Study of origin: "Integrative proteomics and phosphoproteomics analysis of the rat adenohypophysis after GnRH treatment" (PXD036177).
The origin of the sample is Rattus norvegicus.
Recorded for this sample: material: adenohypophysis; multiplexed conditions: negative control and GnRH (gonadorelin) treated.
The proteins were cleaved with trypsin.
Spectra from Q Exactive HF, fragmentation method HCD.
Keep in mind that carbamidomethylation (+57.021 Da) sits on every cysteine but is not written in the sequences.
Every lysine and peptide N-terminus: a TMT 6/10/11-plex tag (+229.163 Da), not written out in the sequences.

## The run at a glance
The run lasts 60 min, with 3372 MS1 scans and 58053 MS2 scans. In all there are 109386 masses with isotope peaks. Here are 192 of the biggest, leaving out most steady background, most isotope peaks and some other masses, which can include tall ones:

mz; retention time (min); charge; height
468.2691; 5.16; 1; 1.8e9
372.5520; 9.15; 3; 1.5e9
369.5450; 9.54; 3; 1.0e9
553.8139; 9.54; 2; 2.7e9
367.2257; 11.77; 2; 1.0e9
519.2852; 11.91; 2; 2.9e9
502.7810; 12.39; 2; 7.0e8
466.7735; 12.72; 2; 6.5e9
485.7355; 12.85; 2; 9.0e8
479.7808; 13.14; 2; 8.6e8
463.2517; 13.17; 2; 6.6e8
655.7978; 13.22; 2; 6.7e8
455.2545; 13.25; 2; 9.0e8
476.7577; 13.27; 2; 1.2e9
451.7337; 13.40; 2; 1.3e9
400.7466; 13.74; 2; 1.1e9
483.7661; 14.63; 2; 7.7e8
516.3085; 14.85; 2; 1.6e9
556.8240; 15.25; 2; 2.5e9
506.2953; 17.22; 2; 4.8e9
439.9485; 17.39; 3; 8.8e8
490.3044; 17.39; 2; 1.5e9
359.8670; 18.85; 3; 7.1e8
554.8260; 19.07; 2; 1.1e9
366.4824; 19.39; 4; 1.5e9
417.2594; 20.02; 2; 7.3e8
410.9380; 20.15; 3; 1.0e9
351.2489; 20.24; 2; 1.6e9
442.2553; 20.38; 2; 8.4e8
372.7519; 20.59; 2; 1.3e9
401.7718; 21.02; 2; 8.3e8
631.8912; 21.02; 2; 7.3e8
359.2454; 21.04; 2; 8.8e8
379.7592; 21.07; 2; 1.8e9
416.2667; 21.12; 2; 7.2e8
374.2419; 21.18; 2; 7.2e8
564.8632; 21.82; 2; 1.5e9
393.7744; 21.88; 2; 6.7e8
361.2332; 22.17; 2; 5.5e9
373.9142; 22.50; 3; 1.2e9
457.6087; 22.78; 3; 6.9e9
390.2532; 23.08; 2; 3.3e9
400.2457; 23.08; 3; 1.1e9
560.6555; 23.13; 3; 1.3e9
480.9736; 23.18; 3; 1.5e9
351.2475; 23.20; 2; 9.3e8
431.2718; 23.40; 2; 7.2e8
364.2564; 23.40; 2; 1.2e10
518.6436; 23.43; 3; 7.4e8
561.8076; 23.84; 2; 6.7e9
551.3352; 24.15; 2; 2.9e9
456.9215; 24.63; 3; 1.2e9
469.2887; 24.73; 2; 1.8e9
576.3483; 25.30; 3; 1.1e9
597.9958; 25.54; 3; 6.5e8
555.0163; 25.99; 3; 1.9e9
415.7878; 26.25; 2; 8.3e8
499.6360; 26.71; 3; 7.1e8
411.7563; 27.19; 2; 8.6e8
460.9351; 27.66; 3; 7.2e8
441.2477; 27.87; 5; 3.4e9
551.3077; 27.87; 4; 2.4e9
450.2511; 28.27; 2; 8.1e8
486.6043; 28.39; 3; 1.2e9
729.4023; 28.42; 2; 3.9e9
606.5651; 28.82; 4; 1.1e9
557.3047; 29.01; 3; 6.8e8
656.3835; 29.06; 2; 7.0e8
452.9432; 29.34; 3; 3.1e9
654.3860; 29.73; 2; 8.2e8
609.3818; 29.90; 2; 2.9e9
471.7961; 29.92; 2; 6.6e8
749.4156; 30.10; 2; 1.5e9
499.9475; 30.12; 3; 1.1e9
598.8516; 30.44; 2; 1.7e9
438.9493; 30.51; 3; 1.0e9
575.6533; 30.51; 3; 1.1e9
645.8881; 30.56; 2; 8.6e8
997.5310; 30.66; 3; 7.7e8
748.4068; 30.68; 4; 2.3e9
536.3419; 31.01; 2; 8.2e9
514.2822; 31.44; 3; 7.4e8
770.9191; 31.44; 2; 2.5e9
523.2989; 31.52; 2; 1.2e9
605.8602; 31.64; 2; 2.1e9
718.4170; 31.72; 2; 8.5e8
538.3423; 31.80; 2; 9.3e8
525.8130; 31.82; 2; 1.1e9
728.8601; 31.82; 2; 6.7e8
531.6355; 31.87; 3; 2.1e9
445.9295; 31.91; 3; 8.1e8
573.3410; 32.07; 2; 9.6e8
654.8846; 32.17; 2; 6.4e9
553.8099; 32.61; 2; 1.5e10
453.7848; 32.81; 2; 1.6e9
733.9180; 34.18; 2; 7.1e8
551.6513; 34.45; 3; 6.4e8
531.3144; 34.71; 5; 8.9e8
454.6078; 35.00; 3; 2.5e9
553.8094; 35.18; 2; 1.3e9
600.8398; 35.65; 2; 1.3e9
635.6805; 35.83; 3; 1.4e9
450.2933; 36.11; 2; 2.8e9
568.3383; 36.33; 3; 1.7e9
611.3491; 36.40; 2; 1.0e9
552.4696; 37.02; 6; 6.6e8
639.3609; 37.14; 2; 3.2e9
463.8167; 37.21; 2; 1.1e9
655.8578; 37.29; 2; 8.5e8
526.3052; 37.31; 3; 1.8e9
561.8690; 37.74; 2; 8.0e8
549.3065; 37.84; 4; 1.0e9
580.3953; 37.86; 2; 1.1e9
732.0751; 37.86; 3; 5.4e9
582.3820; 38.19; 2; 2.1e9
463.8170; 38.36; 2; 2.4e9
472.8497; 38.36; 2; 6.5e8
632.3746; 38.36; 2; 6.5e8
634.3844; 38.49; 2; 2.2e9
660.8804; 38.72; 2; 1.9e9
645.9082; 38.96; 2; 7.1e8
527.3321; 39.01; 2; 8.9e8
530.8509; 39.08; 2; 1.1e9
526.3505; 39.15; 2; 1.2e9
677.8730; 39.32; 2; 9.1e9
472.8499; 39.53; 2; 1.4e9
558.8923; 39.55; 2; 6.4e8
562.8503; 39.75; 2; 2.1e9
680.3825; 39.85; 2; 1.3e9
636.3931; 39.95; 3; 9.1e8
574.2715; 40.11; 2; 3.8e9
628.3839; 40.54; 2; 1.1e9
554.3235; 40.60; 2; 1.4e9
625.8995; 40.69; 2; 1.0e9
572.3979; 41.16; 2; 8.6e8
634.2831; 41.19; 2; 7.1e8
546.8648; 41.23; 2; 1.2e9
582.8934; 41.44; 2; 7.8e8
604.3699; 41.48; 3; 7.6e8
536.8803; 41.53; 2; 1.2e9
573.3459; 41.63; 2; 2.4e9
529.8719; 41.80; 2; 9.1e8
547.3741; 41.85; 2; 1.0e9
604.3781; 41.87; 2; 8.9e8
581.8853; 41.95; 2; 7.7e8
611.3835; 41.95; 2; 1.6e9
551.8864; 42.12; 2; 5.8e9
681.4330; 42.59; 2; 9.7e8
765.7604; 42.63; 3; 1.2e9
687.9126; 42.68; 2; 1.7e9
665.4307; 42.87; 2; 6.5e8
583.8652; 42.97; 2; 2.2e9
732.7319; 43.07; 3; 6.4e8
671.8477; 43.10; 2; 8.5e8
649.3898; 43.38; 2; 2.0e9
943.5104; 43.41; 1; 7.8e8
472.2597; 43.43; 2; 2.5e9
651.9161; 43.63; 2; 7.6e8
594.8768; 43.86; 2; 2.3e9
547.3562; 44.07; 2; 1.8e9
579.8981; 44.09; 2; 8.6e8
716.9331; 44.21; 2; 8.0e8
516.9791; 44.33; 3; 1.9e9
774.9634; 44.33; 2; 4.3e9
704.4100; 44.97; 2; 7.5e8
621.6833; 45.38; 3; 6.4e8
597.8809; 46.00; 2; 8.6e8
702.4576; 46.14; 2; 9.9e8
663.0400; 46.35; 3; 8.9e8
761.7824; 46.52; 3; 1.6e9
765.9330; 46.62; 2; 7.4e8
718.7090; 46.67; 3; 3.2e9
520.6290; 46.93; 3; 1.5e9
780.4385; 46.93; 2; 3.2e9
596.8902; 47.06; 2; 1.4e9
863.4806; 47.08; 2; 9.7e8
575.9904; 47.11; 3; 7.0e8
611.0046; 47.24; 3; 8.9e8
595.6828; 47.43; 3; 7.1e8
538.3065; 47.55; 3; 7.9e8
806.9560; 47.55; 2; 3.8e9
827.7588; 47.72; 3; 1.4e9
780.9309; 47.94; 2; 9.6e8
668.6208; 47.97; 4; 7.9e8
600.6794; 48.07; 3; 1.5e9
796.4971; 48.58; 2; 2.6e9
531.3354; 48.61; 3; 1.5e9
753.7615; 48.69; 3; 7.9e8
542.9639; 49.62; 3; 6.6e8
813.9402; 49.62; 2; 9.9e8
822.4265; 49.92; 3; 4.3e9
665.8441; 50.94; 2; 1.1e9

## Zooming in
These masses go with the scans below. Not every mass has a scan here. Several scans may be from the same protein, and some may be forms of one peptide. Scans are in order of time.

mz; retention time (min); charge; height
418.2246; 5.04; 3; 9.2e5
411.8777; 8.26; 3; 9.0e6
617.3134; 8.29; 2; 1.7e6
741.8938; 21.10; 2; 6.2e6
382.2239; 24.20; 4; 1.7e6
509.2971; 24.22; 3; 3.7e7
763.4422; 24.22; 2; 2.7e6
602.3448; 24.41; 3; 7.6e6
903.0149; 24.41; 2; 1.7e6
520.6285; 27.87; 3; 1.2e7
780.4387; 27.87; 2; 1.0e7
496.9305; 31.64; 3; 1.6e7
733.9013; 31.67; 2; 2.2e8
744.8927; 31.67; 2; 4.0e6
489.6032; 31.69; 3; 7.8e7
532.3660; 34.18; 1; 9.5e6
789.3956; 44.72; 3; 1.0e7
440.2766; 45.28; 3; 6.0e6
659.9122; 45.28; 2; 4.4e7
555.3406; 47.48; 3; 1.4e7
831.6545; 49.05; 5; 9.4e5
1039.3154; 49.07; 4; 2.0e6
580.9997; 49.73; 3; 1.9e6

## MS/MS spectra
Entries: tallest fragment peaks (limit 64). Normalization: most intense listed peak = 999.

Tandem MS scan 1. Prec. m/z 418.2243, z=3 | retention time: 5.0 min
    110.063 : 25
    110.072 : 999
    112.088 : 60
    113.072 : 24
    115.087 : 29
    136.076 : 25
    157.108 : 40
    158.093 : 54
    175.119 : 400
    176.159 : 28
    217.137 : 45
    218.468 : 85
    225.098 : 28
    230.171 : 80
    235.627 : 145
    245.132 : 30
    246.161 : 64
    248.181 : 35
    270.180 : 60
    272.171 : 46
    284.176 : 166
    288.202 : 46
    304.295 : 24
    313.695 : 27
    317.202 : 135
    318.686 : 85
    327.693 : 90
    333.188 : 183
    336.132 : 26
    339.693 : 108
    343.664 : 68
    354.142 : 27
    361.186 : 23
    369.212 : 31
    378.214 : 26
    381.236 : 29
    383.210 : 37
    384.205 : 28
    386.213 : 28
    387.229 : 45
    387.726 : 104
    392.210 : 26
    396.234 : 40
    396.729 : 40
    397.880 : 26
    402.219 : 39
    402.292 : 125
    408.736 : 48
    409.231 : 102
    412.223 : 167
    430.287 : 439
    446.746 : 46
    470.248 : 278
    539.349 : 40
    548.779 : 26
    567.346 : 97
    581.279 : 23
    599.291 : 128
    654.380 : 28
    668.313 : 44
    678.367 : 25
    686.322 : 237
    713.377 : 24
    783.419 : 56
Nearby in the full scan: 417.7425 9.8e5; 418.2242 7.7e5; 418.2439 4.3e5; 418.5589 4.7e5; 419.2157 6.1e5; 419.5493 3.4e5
Peak assignments: [(110.072, "H immonium"), (112.088, "R-NH3 immonium"), (157.108, "y1-H2O"), (158.093, "y1-NH3"), (175.119, "y1"), (225.098, "internal-HS"), (230.171, "intact tag"), (235.627, "y4 2+"), (284.176, "b3 2+"), (317.202, "b1"), (318.686, "b4-H2O 2+"), (327.693, "b4 2+"), (333.188, "y3"), (336.132, "internal-HSE-H2O"), (343.664, "y6 2+"), (354.142, "internal-HSE"), (383.210, "b5-H2O 2+"), (392.210, "b5 2+"), (402.292, "a2"), (412.223, "parent-H2O 3+"), (430.287, "b2"), (470.248, "y4"), (539.349, "a3"), (567.346, "b3"), (581.279, "y5-H2O"), (599.291, "y5"), (654.380, "b4"), (668.313, "y6-H2O"), (686.322, "y6"), (783.419, "b5")]
Candidates, best first:
1. SIHSEHSAR 0.99

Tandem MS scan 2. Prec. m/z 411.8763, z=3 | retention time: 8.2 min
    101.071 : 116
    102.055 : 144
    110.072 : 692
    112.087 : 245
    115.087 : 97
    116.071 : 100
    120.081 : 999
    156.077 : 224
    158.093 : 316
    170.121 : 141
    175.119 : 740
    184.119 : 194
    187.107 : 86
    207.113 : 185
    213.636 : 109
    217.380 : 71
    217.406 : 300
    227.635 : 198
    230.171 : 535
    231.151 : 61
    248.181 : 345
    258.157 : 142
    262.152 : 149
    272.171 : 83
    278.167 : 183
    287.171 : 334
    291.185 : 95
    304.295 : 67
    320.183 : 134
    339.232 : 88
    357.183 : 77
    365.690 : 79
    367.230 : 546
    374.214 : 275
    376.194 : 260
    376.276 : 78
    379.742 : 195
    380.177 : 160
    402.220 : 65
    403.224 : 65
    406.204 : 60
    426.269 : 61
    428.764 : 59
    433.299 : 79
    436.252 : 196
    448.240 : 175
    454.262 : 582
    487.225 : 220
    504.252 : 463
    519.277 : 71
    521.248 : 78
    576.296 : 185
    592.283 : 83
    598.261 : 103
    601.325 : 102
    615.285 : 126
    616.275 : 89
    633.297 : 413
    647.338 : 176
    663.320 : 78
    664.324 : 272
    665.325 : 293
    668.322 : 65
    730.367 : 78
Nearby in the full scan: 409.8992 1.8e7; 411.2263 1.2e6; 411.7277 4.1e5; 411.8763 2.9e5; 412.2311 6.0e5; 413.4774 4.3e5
Peak assignments: [(101.071, "Q immonium"), (102.055, "E immonium"), (110.072, "H immonium"), (112.087, "R-NH3 immonium"), (120.081, "F immonium"), (158.093, "y1-NH3"), (175.119, "y1"), (184.119, "b1 2+"), (227.635, "b2 2+"), (230.171, "intact tag"), (262.152, "y2"), (339.232, "a1"), (365.690, "b4 2+"), (367.230, "b1"), (376.194, "y3"), (406.204, "parent-NH3 3+"), (426.269, "a2"), (436.252, "b2-H2O"), (454.262, "b2"), (487.225, "y4-NH3"), (504.252, "y4"), (521.248, "b7-H2O 2+"), (601.325, "b3"), (615.285, "y5-H2O"), (616.275, "y5-NH3"), (633.297, "y5"), (730.367, "b4")]
Candidates, best first:
1. HSFEQNSR 0.99

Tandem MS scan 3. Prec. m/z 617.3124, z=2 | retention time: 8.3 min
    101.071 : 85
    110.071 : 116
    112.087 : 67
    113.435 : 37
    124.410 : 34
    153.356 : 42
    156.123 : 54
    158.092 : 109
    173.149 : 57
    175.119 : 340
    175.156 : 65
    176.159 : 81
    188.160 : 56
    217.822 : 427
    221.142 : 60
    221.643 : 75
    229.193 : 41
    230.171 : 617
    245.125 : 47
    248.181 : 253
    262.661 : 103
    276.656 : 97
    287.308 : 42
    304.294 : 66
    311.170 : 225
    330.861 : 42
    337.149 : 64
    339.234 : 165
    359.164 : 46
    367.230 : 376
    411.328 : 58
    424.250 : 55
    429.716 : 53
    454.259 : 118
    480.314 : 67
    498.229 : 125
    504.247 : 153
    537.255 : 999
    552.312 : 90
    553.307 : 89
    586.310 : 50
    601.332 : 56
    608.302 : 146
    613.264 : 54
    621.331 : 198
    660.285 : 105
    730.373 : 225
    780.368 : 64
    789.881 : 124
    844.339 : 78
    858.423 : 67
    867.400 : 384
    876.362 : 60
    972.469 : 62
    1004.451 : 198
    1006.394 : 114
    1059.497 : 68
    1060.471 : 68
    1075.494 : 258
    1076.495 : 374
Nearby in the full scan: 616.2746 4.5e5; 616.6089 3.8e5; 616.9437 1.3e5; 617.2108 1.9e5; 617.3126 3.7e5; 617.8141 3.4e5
Same neutral mass as scan 2, at another charge and at about the same time. Shared peaks include that scan's b1, b2, b3, b4, y1 and y4.
Peak assignments: [(101.071, "Q immonium"), (110.071, "H immonium"), (112.087, "R-NH3 immonium"), (158.092, "y1-NH3"), (175.119, "y1"), (230.171, "intact tag"), (245.125, "y2-NH3"), (339.234, "a1"), (359.164, "y3-NH3"), (367.230, "b1"), (429.716, "b5 2+"), (454.259, "b2"), (504.247, "y4"), (601.332, "b3"), (608.302, "parent-H2O 2+"), (730.373, "b4"), (780.368, "y6"), (858.423, "b5"), (867.400, "y7"), (972.469, "b6"), (1059.497, "b7")]
Candidates, best first:
1. HSFEQNSR 0.99

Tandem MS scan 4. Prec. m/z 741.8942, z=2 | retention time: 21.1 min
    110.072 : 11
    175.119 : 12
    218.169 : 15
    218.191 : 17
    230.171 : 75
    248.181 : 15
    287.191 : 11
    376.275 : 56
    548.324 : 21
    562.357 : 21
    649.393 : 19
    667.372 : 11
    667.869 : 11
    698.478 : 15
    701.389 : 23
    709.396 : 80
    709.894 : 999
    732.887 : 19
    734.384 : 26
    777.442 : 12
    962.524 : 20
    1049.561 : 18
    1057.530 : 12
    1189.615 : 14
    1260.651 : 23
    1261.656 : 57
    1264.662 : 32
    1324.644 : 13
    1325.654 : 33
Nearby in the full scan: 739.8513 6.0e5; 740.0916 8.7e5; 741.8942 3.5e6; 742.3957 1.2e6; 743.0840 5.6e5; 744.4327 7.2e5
Peak assignments: [(230.171, "intact tag"), (287.191, "b1"), (376.275, "y1"), (562.357, "y2"), (649.393, "y3"), (709.894, "parent-CH4SO 2+"), (732.887, "parent-H2O 2+"), (777.442, "y4"), (962.524, "y6"), (1049.561, "y7")]
Candidates, best first:
1. GM(ox)SGQQSWK 0.90

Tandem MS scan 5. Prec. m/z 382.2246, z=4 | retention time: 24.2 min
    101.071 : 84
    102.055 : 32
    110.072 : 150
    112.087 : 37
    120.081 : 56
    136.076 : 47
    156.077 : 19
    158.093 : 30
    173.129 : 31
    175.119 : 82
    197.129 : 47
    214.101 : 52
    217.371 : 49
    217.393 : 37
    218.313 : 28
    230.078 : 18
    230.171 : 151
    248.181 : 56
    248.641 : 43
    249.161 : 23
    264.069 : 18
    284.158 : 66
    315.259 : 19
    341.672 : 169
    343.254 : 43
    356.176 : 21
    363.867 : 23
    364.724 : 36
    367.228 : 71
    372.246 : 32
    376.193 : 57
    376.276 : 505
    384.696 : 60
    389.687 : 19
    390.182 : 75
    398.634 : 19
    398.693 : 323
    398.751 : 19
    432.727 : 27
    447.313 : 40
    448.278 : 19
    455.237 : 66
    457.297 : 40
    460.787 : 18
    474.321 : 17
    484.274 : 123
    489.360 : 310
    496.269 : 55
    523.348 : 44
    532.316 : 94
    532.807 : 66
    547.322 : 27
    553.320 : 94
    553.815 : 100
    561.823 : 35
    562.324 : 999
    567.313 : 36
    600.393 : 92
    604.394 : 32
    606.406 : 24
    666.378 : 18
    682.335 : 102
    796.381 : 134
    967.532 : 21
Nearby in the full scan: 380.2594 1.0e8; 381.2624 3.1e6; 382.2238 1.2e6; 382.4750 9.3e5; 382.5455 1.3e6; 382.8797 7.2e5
Peak assignments: [(101.071, "Q immonium"), (102.055, "E immonium"), (110.072, "H immonium"), (230.078, "internal-N(deam)N"), (230.171, "intact tag"), (248.641, "b2 2+"), (284.158, "b3 2+"), (341.672, "b4 2+"), (367.228, "b1"), (376.276, "y1"), (389.687, "b5-H2O 2+"), (390.182, "b5-NH3 2+"), (398.693, "b5 2+"), (455.237, "b6 2+"), (489.360, "y2"), (496.269, "b2"), (567.313, "b3"), (600.393, "y3-NH3"), (682.335, "b4"), (796.381, "b5")]
Candidates, best first:
1. HEAN(deam)NLQLK 0.98

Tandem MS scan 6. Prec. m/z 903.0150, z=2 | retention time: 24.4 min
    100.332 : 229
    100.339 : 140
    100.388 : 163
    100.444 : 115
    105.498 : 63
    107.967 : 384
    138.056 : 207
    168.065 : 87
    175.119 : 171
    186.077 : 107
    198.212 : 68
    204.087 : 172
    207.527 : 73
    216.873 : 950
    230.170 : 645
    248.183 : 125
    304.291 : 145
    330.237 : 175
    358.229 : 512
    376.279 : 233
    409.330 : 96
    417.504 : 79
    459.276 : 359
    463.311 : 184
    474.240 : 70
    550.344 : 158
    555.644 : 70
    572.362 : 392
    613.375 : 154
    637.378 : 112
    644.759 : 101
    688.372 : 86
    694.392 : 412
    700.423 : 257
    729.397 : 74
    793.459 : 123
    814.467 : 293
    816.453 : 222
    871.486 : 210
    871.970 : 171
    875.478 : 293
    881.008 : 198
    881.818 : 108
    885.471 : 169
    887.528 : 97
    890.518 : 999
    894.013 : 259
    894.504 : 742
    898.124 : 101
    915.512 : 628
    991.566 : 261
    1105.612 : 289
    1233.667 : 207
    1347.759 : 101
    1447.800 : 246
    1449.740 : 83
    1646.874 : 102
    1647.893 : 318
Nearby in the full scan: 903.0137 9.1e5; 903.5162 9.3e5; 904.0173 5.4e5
Peak assignments: [(230.170, "intact tag"), (330.237, "a1"), (358.229, "b1"), (376.279, "y1"), (459.276, "b2"), (463.311, "y2"), (550.344, "y3"), (572.362, "b3"), (637.378, "y4"), (694.392, "y5"), (700.423, "b4"), (793.459, "y6"), (814.467, "b5"), (890.518, "y7"), (894.013, "parent-H2O 2+"), (894.504, "parent-NH3 2+"), (915.512, "b6"), (991.566, "y8"), (1105.612, "y9"), (1233.667, "y10"), (1447.800, "y12")]
Candidates, best first:
1. QTLQNTPVGSSSK 0.99

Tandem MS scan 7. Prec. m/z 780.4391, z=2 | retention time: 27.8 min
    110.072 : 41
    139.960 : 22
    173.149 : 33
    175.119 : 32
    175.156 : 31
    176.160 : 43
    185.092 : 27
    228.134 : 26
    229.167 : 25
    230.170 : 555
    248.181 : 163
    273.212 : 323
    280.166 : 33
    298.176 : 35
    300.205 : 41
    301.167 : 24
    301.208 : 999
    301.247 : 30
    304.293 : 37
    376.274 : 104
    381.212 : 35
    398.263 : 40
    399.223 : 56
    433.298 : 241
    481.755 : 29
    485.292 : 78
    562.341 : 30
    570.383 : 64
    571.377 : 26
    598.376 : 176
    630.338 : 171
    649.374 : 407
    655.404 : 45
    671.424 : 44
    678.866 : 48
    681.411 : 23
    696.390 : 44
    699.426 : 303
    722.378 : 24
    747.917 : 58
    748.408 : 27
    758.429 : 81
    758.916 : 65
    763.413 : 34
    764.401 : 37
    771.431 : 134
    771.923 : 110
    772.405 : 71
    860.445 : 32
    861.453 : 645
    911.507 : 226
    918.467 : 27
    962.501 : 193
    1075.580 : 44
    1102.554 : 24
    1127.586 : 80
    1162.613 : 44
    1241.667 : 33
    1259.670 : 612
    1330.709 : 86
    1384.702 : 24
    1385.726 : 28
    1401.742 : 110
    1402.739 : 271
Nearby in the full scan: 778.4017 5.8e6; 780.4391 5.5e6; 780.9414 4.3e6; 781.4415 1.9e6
Peak assignments: [(185.092, "internal-PS"), (230.170, "intact tag"), (273.212, "a1"), (280.166, "internal-PSL-H2O"), (298.176, "internal-PSL"), (301.208, "b1"), (376.274, "y1"), (398.263, "b2"), (399.223, "internal-PSLT"), (433.298, "y2"), (481.755, "y7 2+"), (485.292, "b3"), (562.341, "y3"), (570.383, "a4"), (598.376, "b4"), (630.338, "y10 2+"), (649.374, "y4"), (681.411, "b5-H2O"), (699.426, "b5"), (764.401, "y5"), (771.431, "parent-H2O 2+"), (771.923, "parent-NH3 2+"), (861.453, "y6"), (911.507, "b7"), (962.501, "y7"), (1075.580, "y8"), (1127.586, "b9"), (1162.613, "y9"), (1241.667, "y10-H2O"), (1259.670, "y10")]
Candidates, best first:
1. APSLTPDSEGK 0.99

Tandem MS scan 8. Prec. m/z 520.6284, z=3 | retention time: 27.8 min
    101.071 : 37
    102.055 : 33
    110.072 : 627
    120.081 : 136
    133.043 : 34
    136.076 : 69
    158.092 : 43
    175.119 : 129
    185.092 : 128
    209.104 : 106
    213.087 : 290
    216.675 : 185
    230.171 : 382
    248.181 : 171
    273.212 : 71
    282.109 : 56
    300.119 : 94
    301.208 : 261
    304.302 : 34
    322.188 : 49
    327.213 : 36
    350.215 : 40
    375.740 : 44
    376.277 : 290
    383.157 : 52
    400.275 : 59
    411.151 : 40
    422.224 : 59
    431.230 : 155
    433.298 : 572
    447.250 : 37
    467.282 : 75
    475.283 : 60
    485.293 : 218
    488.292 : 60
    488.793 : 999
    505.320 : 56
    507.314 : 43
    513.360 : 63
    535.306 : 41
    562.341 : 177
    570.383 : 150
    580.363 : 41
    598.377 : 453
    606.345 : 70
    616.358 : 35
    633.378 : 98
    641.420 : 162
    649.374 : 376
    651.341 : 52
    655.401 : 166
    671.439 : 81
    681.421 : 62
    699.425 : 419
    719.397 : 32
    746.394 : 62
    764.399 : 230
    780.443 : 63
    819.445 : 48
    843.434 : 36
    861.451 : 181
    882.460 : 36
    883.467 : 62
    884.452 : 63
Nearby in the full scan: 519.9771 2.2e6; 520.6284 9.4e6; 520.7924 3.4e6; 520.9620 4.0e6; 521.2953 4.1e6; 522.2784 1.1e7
The same neutral mass as scan 7, at another charge and at about the same time. Shared peaks include that scan's b4, b5, y1, y2, y3, y4, y5 and y6.
Peak assignments: [(102.055, "E immonium"), (185.092, "internal-PS"), (213.087, "internal-PD"), (230.171, "intact tag"), (273.212, "a1"), (282.109, "internal-PDS-H2O"), (300.119, "internal-PDS"), (301.208, "b1"), (376.277, "y1"), (422.224, "y6-H2O 2+"), (431.230, "y6 2+"), (433.298, "y2"), (467.282, "b3-H2O"), (485.293, "b3"), (562.341, "y3"), (570.383, "a4"), (580.363, "b4-H2O"), (598.377, "b4"), (649.374, "y4"), (681.421, "b5-H2O"), (699.425, "b5"), (746.394, "y5-H2O"), (764.399, "y5"), (780.443, "parent 2+"), (843.434, "y6-H2O"), (861.451, "y6")]
Candidates, best first:
1. APSLTPDSEGK 0.99

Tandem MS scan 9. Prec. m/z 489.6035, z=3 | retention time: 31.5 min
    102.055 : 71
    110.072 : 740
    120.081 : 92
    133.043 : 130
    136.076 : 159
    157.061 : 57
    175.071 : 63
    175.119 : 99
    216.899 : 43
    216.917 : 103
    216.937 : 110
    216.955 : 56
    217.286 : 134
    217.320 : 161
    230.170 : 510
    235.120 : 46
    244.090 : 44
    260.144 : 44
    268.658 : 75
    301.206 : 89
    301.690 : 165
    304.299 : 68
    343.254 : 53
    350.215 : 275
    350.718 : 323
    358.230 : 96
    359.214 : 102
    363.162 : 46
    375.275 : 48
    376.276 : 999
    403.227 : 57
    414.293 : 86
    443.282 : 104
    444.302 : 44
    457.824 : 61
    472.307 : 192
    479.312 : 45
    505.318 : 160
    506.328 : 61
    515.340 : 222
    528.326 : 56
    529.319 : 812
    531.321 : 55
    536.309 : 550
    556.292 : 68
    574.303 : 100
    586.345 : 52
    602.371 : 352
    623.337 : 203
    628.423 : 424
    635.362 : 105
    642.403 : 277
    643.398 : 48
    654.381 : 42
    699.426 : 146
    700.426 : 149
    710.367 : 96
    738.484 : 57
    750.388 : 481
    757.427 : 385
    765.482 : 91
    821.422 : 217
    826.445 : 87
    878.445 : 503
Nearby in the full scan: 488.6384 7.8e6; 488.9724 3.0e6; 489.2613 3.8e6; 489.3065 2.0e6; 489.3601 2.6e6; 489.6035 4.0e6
Peak assignments: [(133.043, "C(cam) immonium"), (230.170, "intact tag"), (260.144, "y2-NH3 2+"), (268.658, "y2 2+"), (301.206, "b1"), (376.276, "y1"), (414.293, "b2"), (529.319, "b3"), (536.309, "y2"), (623.337, "y3"), (642.403, "b4"), (710.367, "y4"), (757.427, "b5"), (826.445, "b6-H2O")]
Candidates, best first:
1. ALDLDSSCK 0.99

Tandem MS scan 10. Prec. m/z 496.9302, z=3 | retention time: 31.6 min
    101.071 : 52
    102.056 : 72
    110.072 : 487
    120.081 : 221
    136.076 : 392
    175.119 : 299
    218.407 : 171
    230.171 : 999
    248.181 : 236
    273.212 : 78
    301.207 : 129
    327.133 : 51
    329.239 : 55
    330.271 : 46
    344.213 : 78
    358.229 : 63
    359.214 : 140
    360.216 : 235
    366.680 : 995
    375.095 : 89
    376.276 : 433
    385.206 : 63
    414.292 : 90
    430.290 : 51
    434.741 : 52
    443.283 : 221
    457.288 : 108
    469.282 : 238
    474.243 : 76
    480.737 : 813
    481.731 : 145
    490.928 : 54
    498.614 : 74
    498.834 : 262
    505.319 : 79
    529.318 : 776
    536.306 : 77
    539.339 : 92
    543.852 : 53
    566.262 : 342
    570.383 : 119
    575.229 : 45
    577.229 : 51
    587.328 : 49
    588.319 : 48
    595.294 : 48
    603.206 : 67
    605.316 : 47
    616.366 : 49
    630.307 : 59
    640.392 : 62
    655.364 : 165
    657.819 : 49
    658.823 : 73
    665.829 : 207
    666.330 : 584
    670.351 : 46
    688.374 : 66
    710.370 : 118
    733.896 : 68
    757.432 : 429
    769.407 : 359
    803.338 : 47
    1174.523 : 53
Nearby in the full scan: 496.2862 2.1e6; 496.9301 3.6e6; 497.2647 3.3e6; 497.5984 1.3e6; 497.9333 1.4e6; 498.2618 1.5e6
Against scan 9, this peptide measures about 21.98 Da heavier. Recurring here: that scan's b1, b2, b3, y1, y2 and y4.
Peak assignments: [(230.171, "intact tag"), (273.212, "a1"), (301.207, "b1"), (376.276, "y1"), (414.292, "b2"), (480.737, "y6 2+"), (490.928, "parent-H2O 3+"), (529.318, "b3"), (536.306, "y2"), (710.370, "y4")]
Candidates, best first:
1. ALDLDSSCK with a sodium ion in place of a proton (+21.982 Da) (unlocalised) 0.90

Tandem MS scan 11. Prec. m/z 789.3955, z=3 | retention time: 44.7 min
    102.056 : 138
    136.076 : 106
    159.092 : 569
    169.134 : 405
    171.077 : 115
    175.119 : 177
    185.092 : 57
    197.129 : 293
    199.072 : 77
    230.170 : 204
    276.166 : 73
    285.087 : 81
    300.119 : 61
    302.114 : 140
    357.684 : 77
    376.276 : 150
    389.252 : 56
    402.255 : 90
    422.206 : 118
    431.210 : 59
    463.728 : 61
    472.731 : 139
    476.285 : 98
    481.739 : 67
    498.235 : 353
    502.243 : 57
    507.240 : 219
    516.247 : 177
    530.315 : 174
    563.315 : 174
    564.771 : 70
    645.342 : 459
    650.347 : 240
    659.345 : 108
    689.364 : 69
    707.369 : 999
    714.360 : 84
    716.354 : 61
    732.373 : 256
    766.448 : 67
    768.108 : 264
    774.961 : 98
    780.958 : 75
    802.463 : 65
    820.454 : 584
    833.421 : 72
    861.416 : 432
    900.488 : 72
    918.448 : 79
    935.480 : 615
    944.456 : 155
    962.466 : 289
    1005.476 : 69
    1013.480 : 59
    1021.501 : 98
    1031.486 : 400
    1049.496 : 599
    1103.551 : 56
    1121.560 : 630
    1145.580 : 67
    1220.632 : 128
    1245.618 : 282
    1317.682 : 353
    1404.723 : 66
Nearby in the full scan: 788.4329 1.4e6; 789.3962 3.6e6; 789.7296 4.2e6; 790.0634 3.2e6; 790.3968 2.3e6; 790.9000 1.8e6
Peak assignments: [(102.056, "E immonium"), (159.092, "W immonium"), (169.134, "internal-PV-CO"), (175.119, "y1"), (185.092, "internal-SP"), (197.129, "internal-PV"), (230.170, "intact tag"), (276.166, "y2"), (302.114, "internal-WD"), (389.252, "y3"), (402.255, "b2"), (476.285, "y4"), (498.235, "internal-PVWD"), (530.315, "b3"), (563.315, "y5"), (645.342, "b4"), (650.347, "y6"), (659.345, "y12 2+"), (689.364, "y7-H2O"), (707.369, "y7"), (714.360, "b5-H2O"), (732.373, "b5"), (820.454, "y8"), (833.421, "a6"), (861.416, "b6"), (918.448, "y9-NH3"), (935.480, "y9"), (944.456, "b7-H2O"), (962.466, "b7"), (1021.501, "a8"), (1031.486, "b8-H2O"), (1049.496, "b8"), (1103.551, "y10-H2O"), (1121.560, "y10"), (1220.632, "y11"), (1245.618, "b10"), (1317.682, "y12"), (1404.723, "y13")]
Candidates, best first:
1. TAQDSETSPVWDLGSSSLTR 0.99

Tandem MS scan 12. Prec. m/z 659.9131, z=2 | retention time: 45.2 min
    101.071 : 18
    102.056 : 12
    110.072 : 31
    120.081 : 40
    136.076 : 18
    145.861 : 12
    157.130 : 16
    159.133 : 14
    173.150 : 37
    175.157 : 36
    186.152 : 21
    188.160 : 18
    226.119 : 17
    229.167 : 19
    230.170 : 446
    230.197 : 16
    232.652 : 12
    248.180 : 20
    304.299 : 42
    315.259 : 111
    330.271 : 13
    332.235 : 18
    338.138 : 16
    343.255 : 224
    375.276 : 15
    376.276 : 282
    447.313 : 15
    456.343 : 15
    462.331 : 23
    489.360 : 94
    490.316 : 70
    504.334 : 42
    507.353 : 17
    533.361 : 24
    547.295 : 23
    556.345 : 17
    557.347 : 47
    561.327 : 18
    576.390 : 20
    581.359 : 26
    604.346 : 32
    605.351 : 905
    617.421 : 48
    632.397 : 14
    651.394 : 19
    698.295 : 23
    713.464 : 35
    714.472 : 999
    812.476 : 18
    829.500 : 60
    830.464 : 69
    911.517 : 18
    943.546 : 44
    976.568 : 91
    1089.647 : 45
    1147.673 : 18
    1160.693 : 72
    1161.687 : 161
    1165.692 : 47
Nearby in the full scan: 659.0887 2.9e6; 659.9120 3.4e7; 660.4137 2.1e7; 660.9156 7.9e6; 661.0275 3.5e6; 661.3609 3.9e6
Peak assignments: [(101.071, "Q immonium"), (120.081, "F immonium"), (226.119, "internal-PQ"), (230.170, "intact tag"), (315.259, "a1"), (343.255, "b1"), (376.276, "y1"), (462.331, "a2"), (489.360, "y2"), (605.351, "b3"), (617.421, "y3"), (651.394, "parent-NH3 2+"), (714.472, "y4"), (812.476, "y5-NH3"), (829.500, "y5"), (830.464, "b5"), (943.546, "b6"), (976.568, "y6")]
Candidates, best first:
1. LFDPQLK 0.99

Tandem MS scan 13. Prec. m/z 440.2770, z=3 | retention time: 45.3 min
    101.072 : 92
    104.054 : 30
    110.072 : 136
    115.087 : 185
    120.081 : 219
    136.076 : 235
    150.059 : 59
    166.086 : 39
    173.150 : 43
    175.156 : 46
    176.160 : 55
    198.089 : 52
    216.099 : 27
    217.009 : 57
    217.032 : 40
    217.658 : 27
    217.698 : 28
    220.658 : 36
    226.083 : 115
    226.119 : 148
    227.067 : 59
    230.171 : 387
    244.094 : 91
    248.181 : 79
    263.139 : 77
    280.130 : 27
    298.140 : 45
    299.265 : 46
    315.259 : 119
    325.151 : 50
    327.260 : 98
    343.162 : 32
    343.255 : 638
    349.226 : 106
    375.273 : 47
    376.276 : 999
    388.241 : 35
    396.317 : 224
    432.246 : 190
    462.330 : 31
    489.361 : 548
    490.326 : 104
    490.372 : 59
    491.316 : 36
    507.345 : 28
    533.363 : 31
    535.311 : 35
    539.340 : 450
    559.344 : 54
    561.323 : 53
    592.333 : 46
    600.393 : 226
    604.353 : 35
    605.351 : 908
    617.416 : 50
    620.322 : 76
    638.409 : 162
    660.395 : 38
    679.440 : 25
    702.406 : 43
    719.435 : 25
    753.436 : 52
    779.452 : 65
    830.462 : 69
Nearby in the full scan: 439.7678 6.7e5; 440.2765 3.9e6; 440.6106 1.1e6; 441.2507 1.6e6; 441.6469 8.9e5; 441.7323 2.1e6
The same neutral mass as scan 12, in a different charge state and at about the same time. The peaks in common include scan 12's b1, b3, b5, y1, y2 and y3.
Peak assignments: [(101.072, "Q immonium"), (120.081, "F immonium"), (226.119, "internal-PQ"), (230.171, "intact tag"), (315.259, "a1"), (343.255, "b1"), (349.226, "y4-NH3 2+"), (376.276, "y1"), (462.330, "a2"), (489.361, "y2"), (490.326, "b2"), (600.393, "y3-NH3"), (605.351, "b3"), (617.416, "y3"), (702.406, "b4"), (830.462, "b5")]
Candidates, best first:
1. LFDPQLK 0.98

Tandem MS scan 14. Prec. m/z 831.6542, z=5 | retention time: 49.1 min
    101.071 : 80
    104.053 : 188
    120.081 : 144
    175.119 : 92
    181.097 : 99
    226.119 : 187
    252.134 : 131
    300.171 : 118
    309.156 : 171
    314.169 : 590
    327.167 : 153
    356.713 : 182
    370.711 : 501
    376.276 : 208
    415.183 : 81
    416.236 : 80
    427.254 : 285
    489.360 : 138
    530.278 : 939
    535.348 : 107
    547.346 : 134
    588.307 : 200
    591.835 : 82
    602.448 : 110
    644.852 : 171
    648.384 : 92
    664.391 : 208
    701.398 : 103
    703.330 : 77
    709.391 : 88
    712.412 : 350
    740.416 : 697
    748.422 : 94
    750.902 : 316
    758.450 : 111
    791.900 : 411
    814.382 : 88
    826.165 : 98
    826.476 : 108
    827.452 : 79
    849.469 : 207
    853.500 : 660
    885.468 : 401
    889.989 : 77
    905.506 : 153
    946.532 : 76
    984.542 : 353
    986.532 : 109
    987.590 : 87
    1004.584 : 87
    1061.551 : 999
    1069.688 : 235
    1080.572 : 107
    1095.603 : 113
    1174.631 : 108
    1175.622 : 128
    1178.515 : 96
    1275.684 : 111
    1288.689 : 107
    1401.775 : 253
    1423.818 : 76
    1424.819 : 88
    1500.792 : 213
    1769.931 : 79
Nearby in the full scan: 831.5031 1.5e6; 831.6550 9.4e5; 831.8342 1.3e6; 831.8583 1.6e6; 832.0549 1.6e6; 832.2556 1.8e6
Peak assignments: [(101.071, "Q immonium"), (104.053, "M immonium"), (175.119, "y1"), (226.119, "internal-PQ"), (309.156, "internal-PQT-H2O"), (327.167, "internal-PQT"), (415.183, "internal-PSTE"), (416.236, "b2"), (530.278, "b3"), (664.391, "y6"), (740.416, "b5"), (750.902, "y14 2+"), (849.469, "y8"), (853.500, "b6"), (885.468, "y17 2+"), (984.542, "b7"), (1061.551, "y10"), (1174.631, "y11"), (1275.684, "y12"), (1500.792, "y14"), (1769.931, "y17")]
Candidates, best first:
1. ADNPLLMPSTEPLVHSVQLLPTAPQTLPDGQPAHLAR 0.90

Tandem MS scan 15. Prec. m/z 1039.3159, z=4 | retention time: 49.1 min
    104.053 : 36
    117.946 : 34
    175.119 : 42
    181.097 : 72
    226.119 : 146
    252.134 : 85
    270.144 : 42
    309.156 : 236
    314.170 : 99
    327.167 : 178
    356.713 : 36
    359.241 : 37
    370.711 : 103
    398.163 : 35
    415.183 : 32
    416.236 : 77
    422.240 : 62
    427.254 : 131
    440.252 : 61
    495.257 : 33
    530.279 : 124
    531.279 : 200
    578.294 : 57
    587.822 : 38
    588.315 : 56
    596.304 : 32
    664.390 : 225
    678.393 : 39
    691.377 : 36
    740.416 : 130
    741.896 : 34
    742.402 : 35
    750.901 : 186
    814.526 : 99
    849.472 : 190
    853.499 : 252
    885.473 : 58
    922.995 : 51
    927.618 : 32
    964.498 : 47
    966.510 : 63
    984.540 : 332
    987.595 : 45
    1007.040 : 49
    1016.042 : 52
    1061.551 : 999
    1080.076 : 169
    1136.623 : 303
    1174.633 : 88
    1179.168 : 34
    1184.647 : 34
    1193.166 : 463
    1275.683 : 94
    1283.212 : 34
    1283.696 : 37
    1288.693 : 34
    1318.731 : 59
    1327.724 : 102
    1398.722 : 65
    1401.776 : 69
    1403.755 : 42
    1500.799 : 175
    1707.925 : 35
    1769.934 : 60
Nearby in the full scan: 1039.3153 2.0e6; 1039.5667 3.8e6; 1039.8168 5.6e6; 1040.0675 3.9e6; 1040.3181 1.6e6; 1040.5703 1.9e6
Same neutral mass as scan 14, in a different charge state and at about the same time. Shared peaks include scan 14's y8, y10, y11, y12, y14, y14 2+, y17 and y17 2+.
Peak assignments: [(104.053, "M immonium"), (175.119, "y1"), (226.119, "internal-PQ"), (252.134, "internal-PTA-H2O"), (270.144, "internal-PTA"), (309.156, "internal-PQT-H2O"), (327.167, "internal-PQT"), (359.241, "y3"), (415.183, "internal-PSTE"), (416.236, "b2"), (440.252, "internal-PQTL"), (495.257, "internal-PTAPQ"), (530.279, "b3"), (531.279, "y10 2+"), (587.822, "y11 2+"), (596.304, "internal-PTAPQT"), (664.390, "y6"), (740.416, "b5"), (741.896, "y14-H2O 2+"), (742.402, "y14-H2O 2+ isotope"), (750.901, "y14 2+"), (849.472, "y8"), (853.499, "b6"), (885.473, "y17 2+"), (922.995, "b15 2+"), (964.498, "y9"), (966.510, "b16 2+"), (984.540, "b7"), (1007.040, "b17-H2O 2+"), (1016.042, "b17 2+"), (1061.551, "y10"), (1080.076, "b18 2+"), (1136.623, "b19 2+"), (1174.633, "y11"), (1184.647, "b20-NH3 2+"), (1193.166, "b20 2+"), (1275.683, "y12"), (1283.212, "b22-H2O 2+"), (1283.696, "b22-NH3 2+"), (1318.731, "b23-H2O 2+"), (1327.724, "b23 2+"), (1398.722, "b11"), (1403.755, "y13"), (1500.799, "y14"), (1707.925, "b14"), (1769.934, "y17")]
Candidates, best first:
1. ADNPLLMPSTEPLVHSVQLLPTAPQTLPDGQPAHLAR 0.99

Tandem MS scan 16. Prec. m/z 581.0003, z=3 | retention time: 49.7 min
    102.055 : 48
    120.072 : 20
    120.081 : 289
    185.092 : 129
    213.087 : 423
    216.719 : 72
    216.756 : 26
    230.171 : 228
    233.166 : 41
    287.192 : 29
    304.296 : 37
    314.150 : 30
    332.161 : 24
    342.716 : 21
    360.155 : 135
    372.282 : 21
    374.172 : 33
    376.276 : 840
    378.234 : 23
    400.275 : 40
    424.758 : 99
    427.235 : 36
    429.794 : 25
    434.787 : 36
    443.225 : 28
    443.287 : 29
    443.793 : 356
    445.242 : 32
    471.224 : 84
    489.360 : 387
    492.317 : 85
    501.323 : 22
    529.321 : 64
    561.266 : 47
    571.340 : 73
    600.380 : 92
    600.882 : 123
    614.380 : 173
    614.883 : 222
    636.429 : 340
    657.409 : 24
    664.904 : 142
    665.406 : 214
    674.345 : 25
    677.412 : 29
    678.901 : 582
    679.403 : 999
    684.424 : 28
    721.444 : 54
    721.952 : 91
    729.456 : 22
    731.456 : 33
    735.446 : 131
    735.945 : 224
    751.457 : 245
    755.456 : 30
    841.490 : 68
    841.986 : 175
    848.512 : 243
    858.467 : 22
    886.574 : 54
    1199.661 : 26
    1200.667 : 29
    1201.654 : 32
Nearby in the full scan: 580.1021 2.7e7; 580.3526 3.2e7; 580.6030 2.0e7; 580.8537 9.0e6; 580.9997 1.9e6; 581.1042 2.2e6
Peak assignments: [(102.055, "E immonium"), (230.171, "intact tag"), (443.287, "b3"), (561.266, "y5"), (571.340, "b4"), (674.345, "y6"), (684.424, "b5"), (755.456, "b6"), (858.467, "y8")]
Candidates, best first:
1. AAAQIAQALLGAEER 0.90
Another precursor seems to contribute: GIEKPPFELPDFIK (4+, m/z 580.10): y1 376.276, b2 400.275, y2 489.360, b3 529.321, y3 636.429, y4 751.457, y5 848.512, b4 886.574

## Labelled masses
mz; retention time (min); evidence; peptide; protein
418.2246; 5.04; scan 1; SIHSEHSAR; Sec16a
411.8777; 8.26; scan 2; HSFEQNSR; Sec16a
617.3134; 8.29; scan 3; HSFEQNSR; Sec16a
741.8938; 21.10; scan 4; GM(ox)SGQQSWK; Sec16a
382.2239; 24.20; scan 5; HEAN(deam)NLQLK; Stip1
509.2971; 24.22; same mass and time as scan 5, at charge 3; HEAN(deam)NLQLK; Stip1
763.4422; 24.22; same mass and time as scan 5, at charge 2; HEAN(deam)NLQLK; Stip1
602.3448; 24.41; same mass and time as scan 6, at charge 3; QTLQNTPVGSSSK; Sec16a
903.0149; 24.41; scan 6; QTLQNTPVGSSSK; Sec16a
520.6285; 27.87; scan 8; APSLTPDSEGK; Sec16a
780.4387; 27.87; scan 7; APSLTPDSEGK; Sec16a
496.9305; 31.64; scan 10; ALDLDSSCK, carrying a sodium ion in place of a proton (+21.982 Da) at an undetermined site; Stip1
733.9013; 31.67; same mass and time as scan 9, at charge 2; ALDLDSSCK; Stip1
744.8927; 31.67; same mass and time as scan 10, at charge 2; ALDLDSSCK plus a sodium ion in place of a proton (+21.982 Da), site not determined; Stip1
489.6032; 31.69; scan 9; ALDLDSSCK; Stip1
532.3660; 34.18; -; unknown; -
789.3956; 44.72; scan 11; TAQDSETSPVWDLGSSSLTR; Sec16a
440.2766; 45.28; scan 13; LFDPQLK; Sec16a
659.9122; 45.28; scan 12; LFDPQLK; Sec16a
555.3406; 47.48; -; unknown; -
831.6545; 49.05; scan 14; ADNPLLMPSTEPLVHSVQLLPTAPQTLPDGQPAHLAR; Sec16a
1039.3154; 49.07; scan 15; ADNPLLMPSTEPLVHSVQLLPTAPQTLPDGQPAHLAR; Sec16a
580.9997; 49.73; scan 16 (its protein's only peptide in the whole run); AAAQIAQALLGAEER; Kcnh2 (rests on one peptide)

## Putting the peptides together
- Scans 1, 2, 3, 4, 6, 7, 8, 11, 12, 13, 14 and 15: 8 peptides of Protein transport protein sec16 (Sec16a, A0A8I5ZTA3). These scans cover residues 60-72, 298-305, 778-786, 1350-1358, 1860-1866, 1931-1967 and 2067-2097 of its 2366 residues.
- Scans 5, 9 and 10: 2 peptides of Stress-induced-phosphoprotein 1 (Stip1, O35814). These scans cover residues 101-109 and 454-462 of its 543 residues.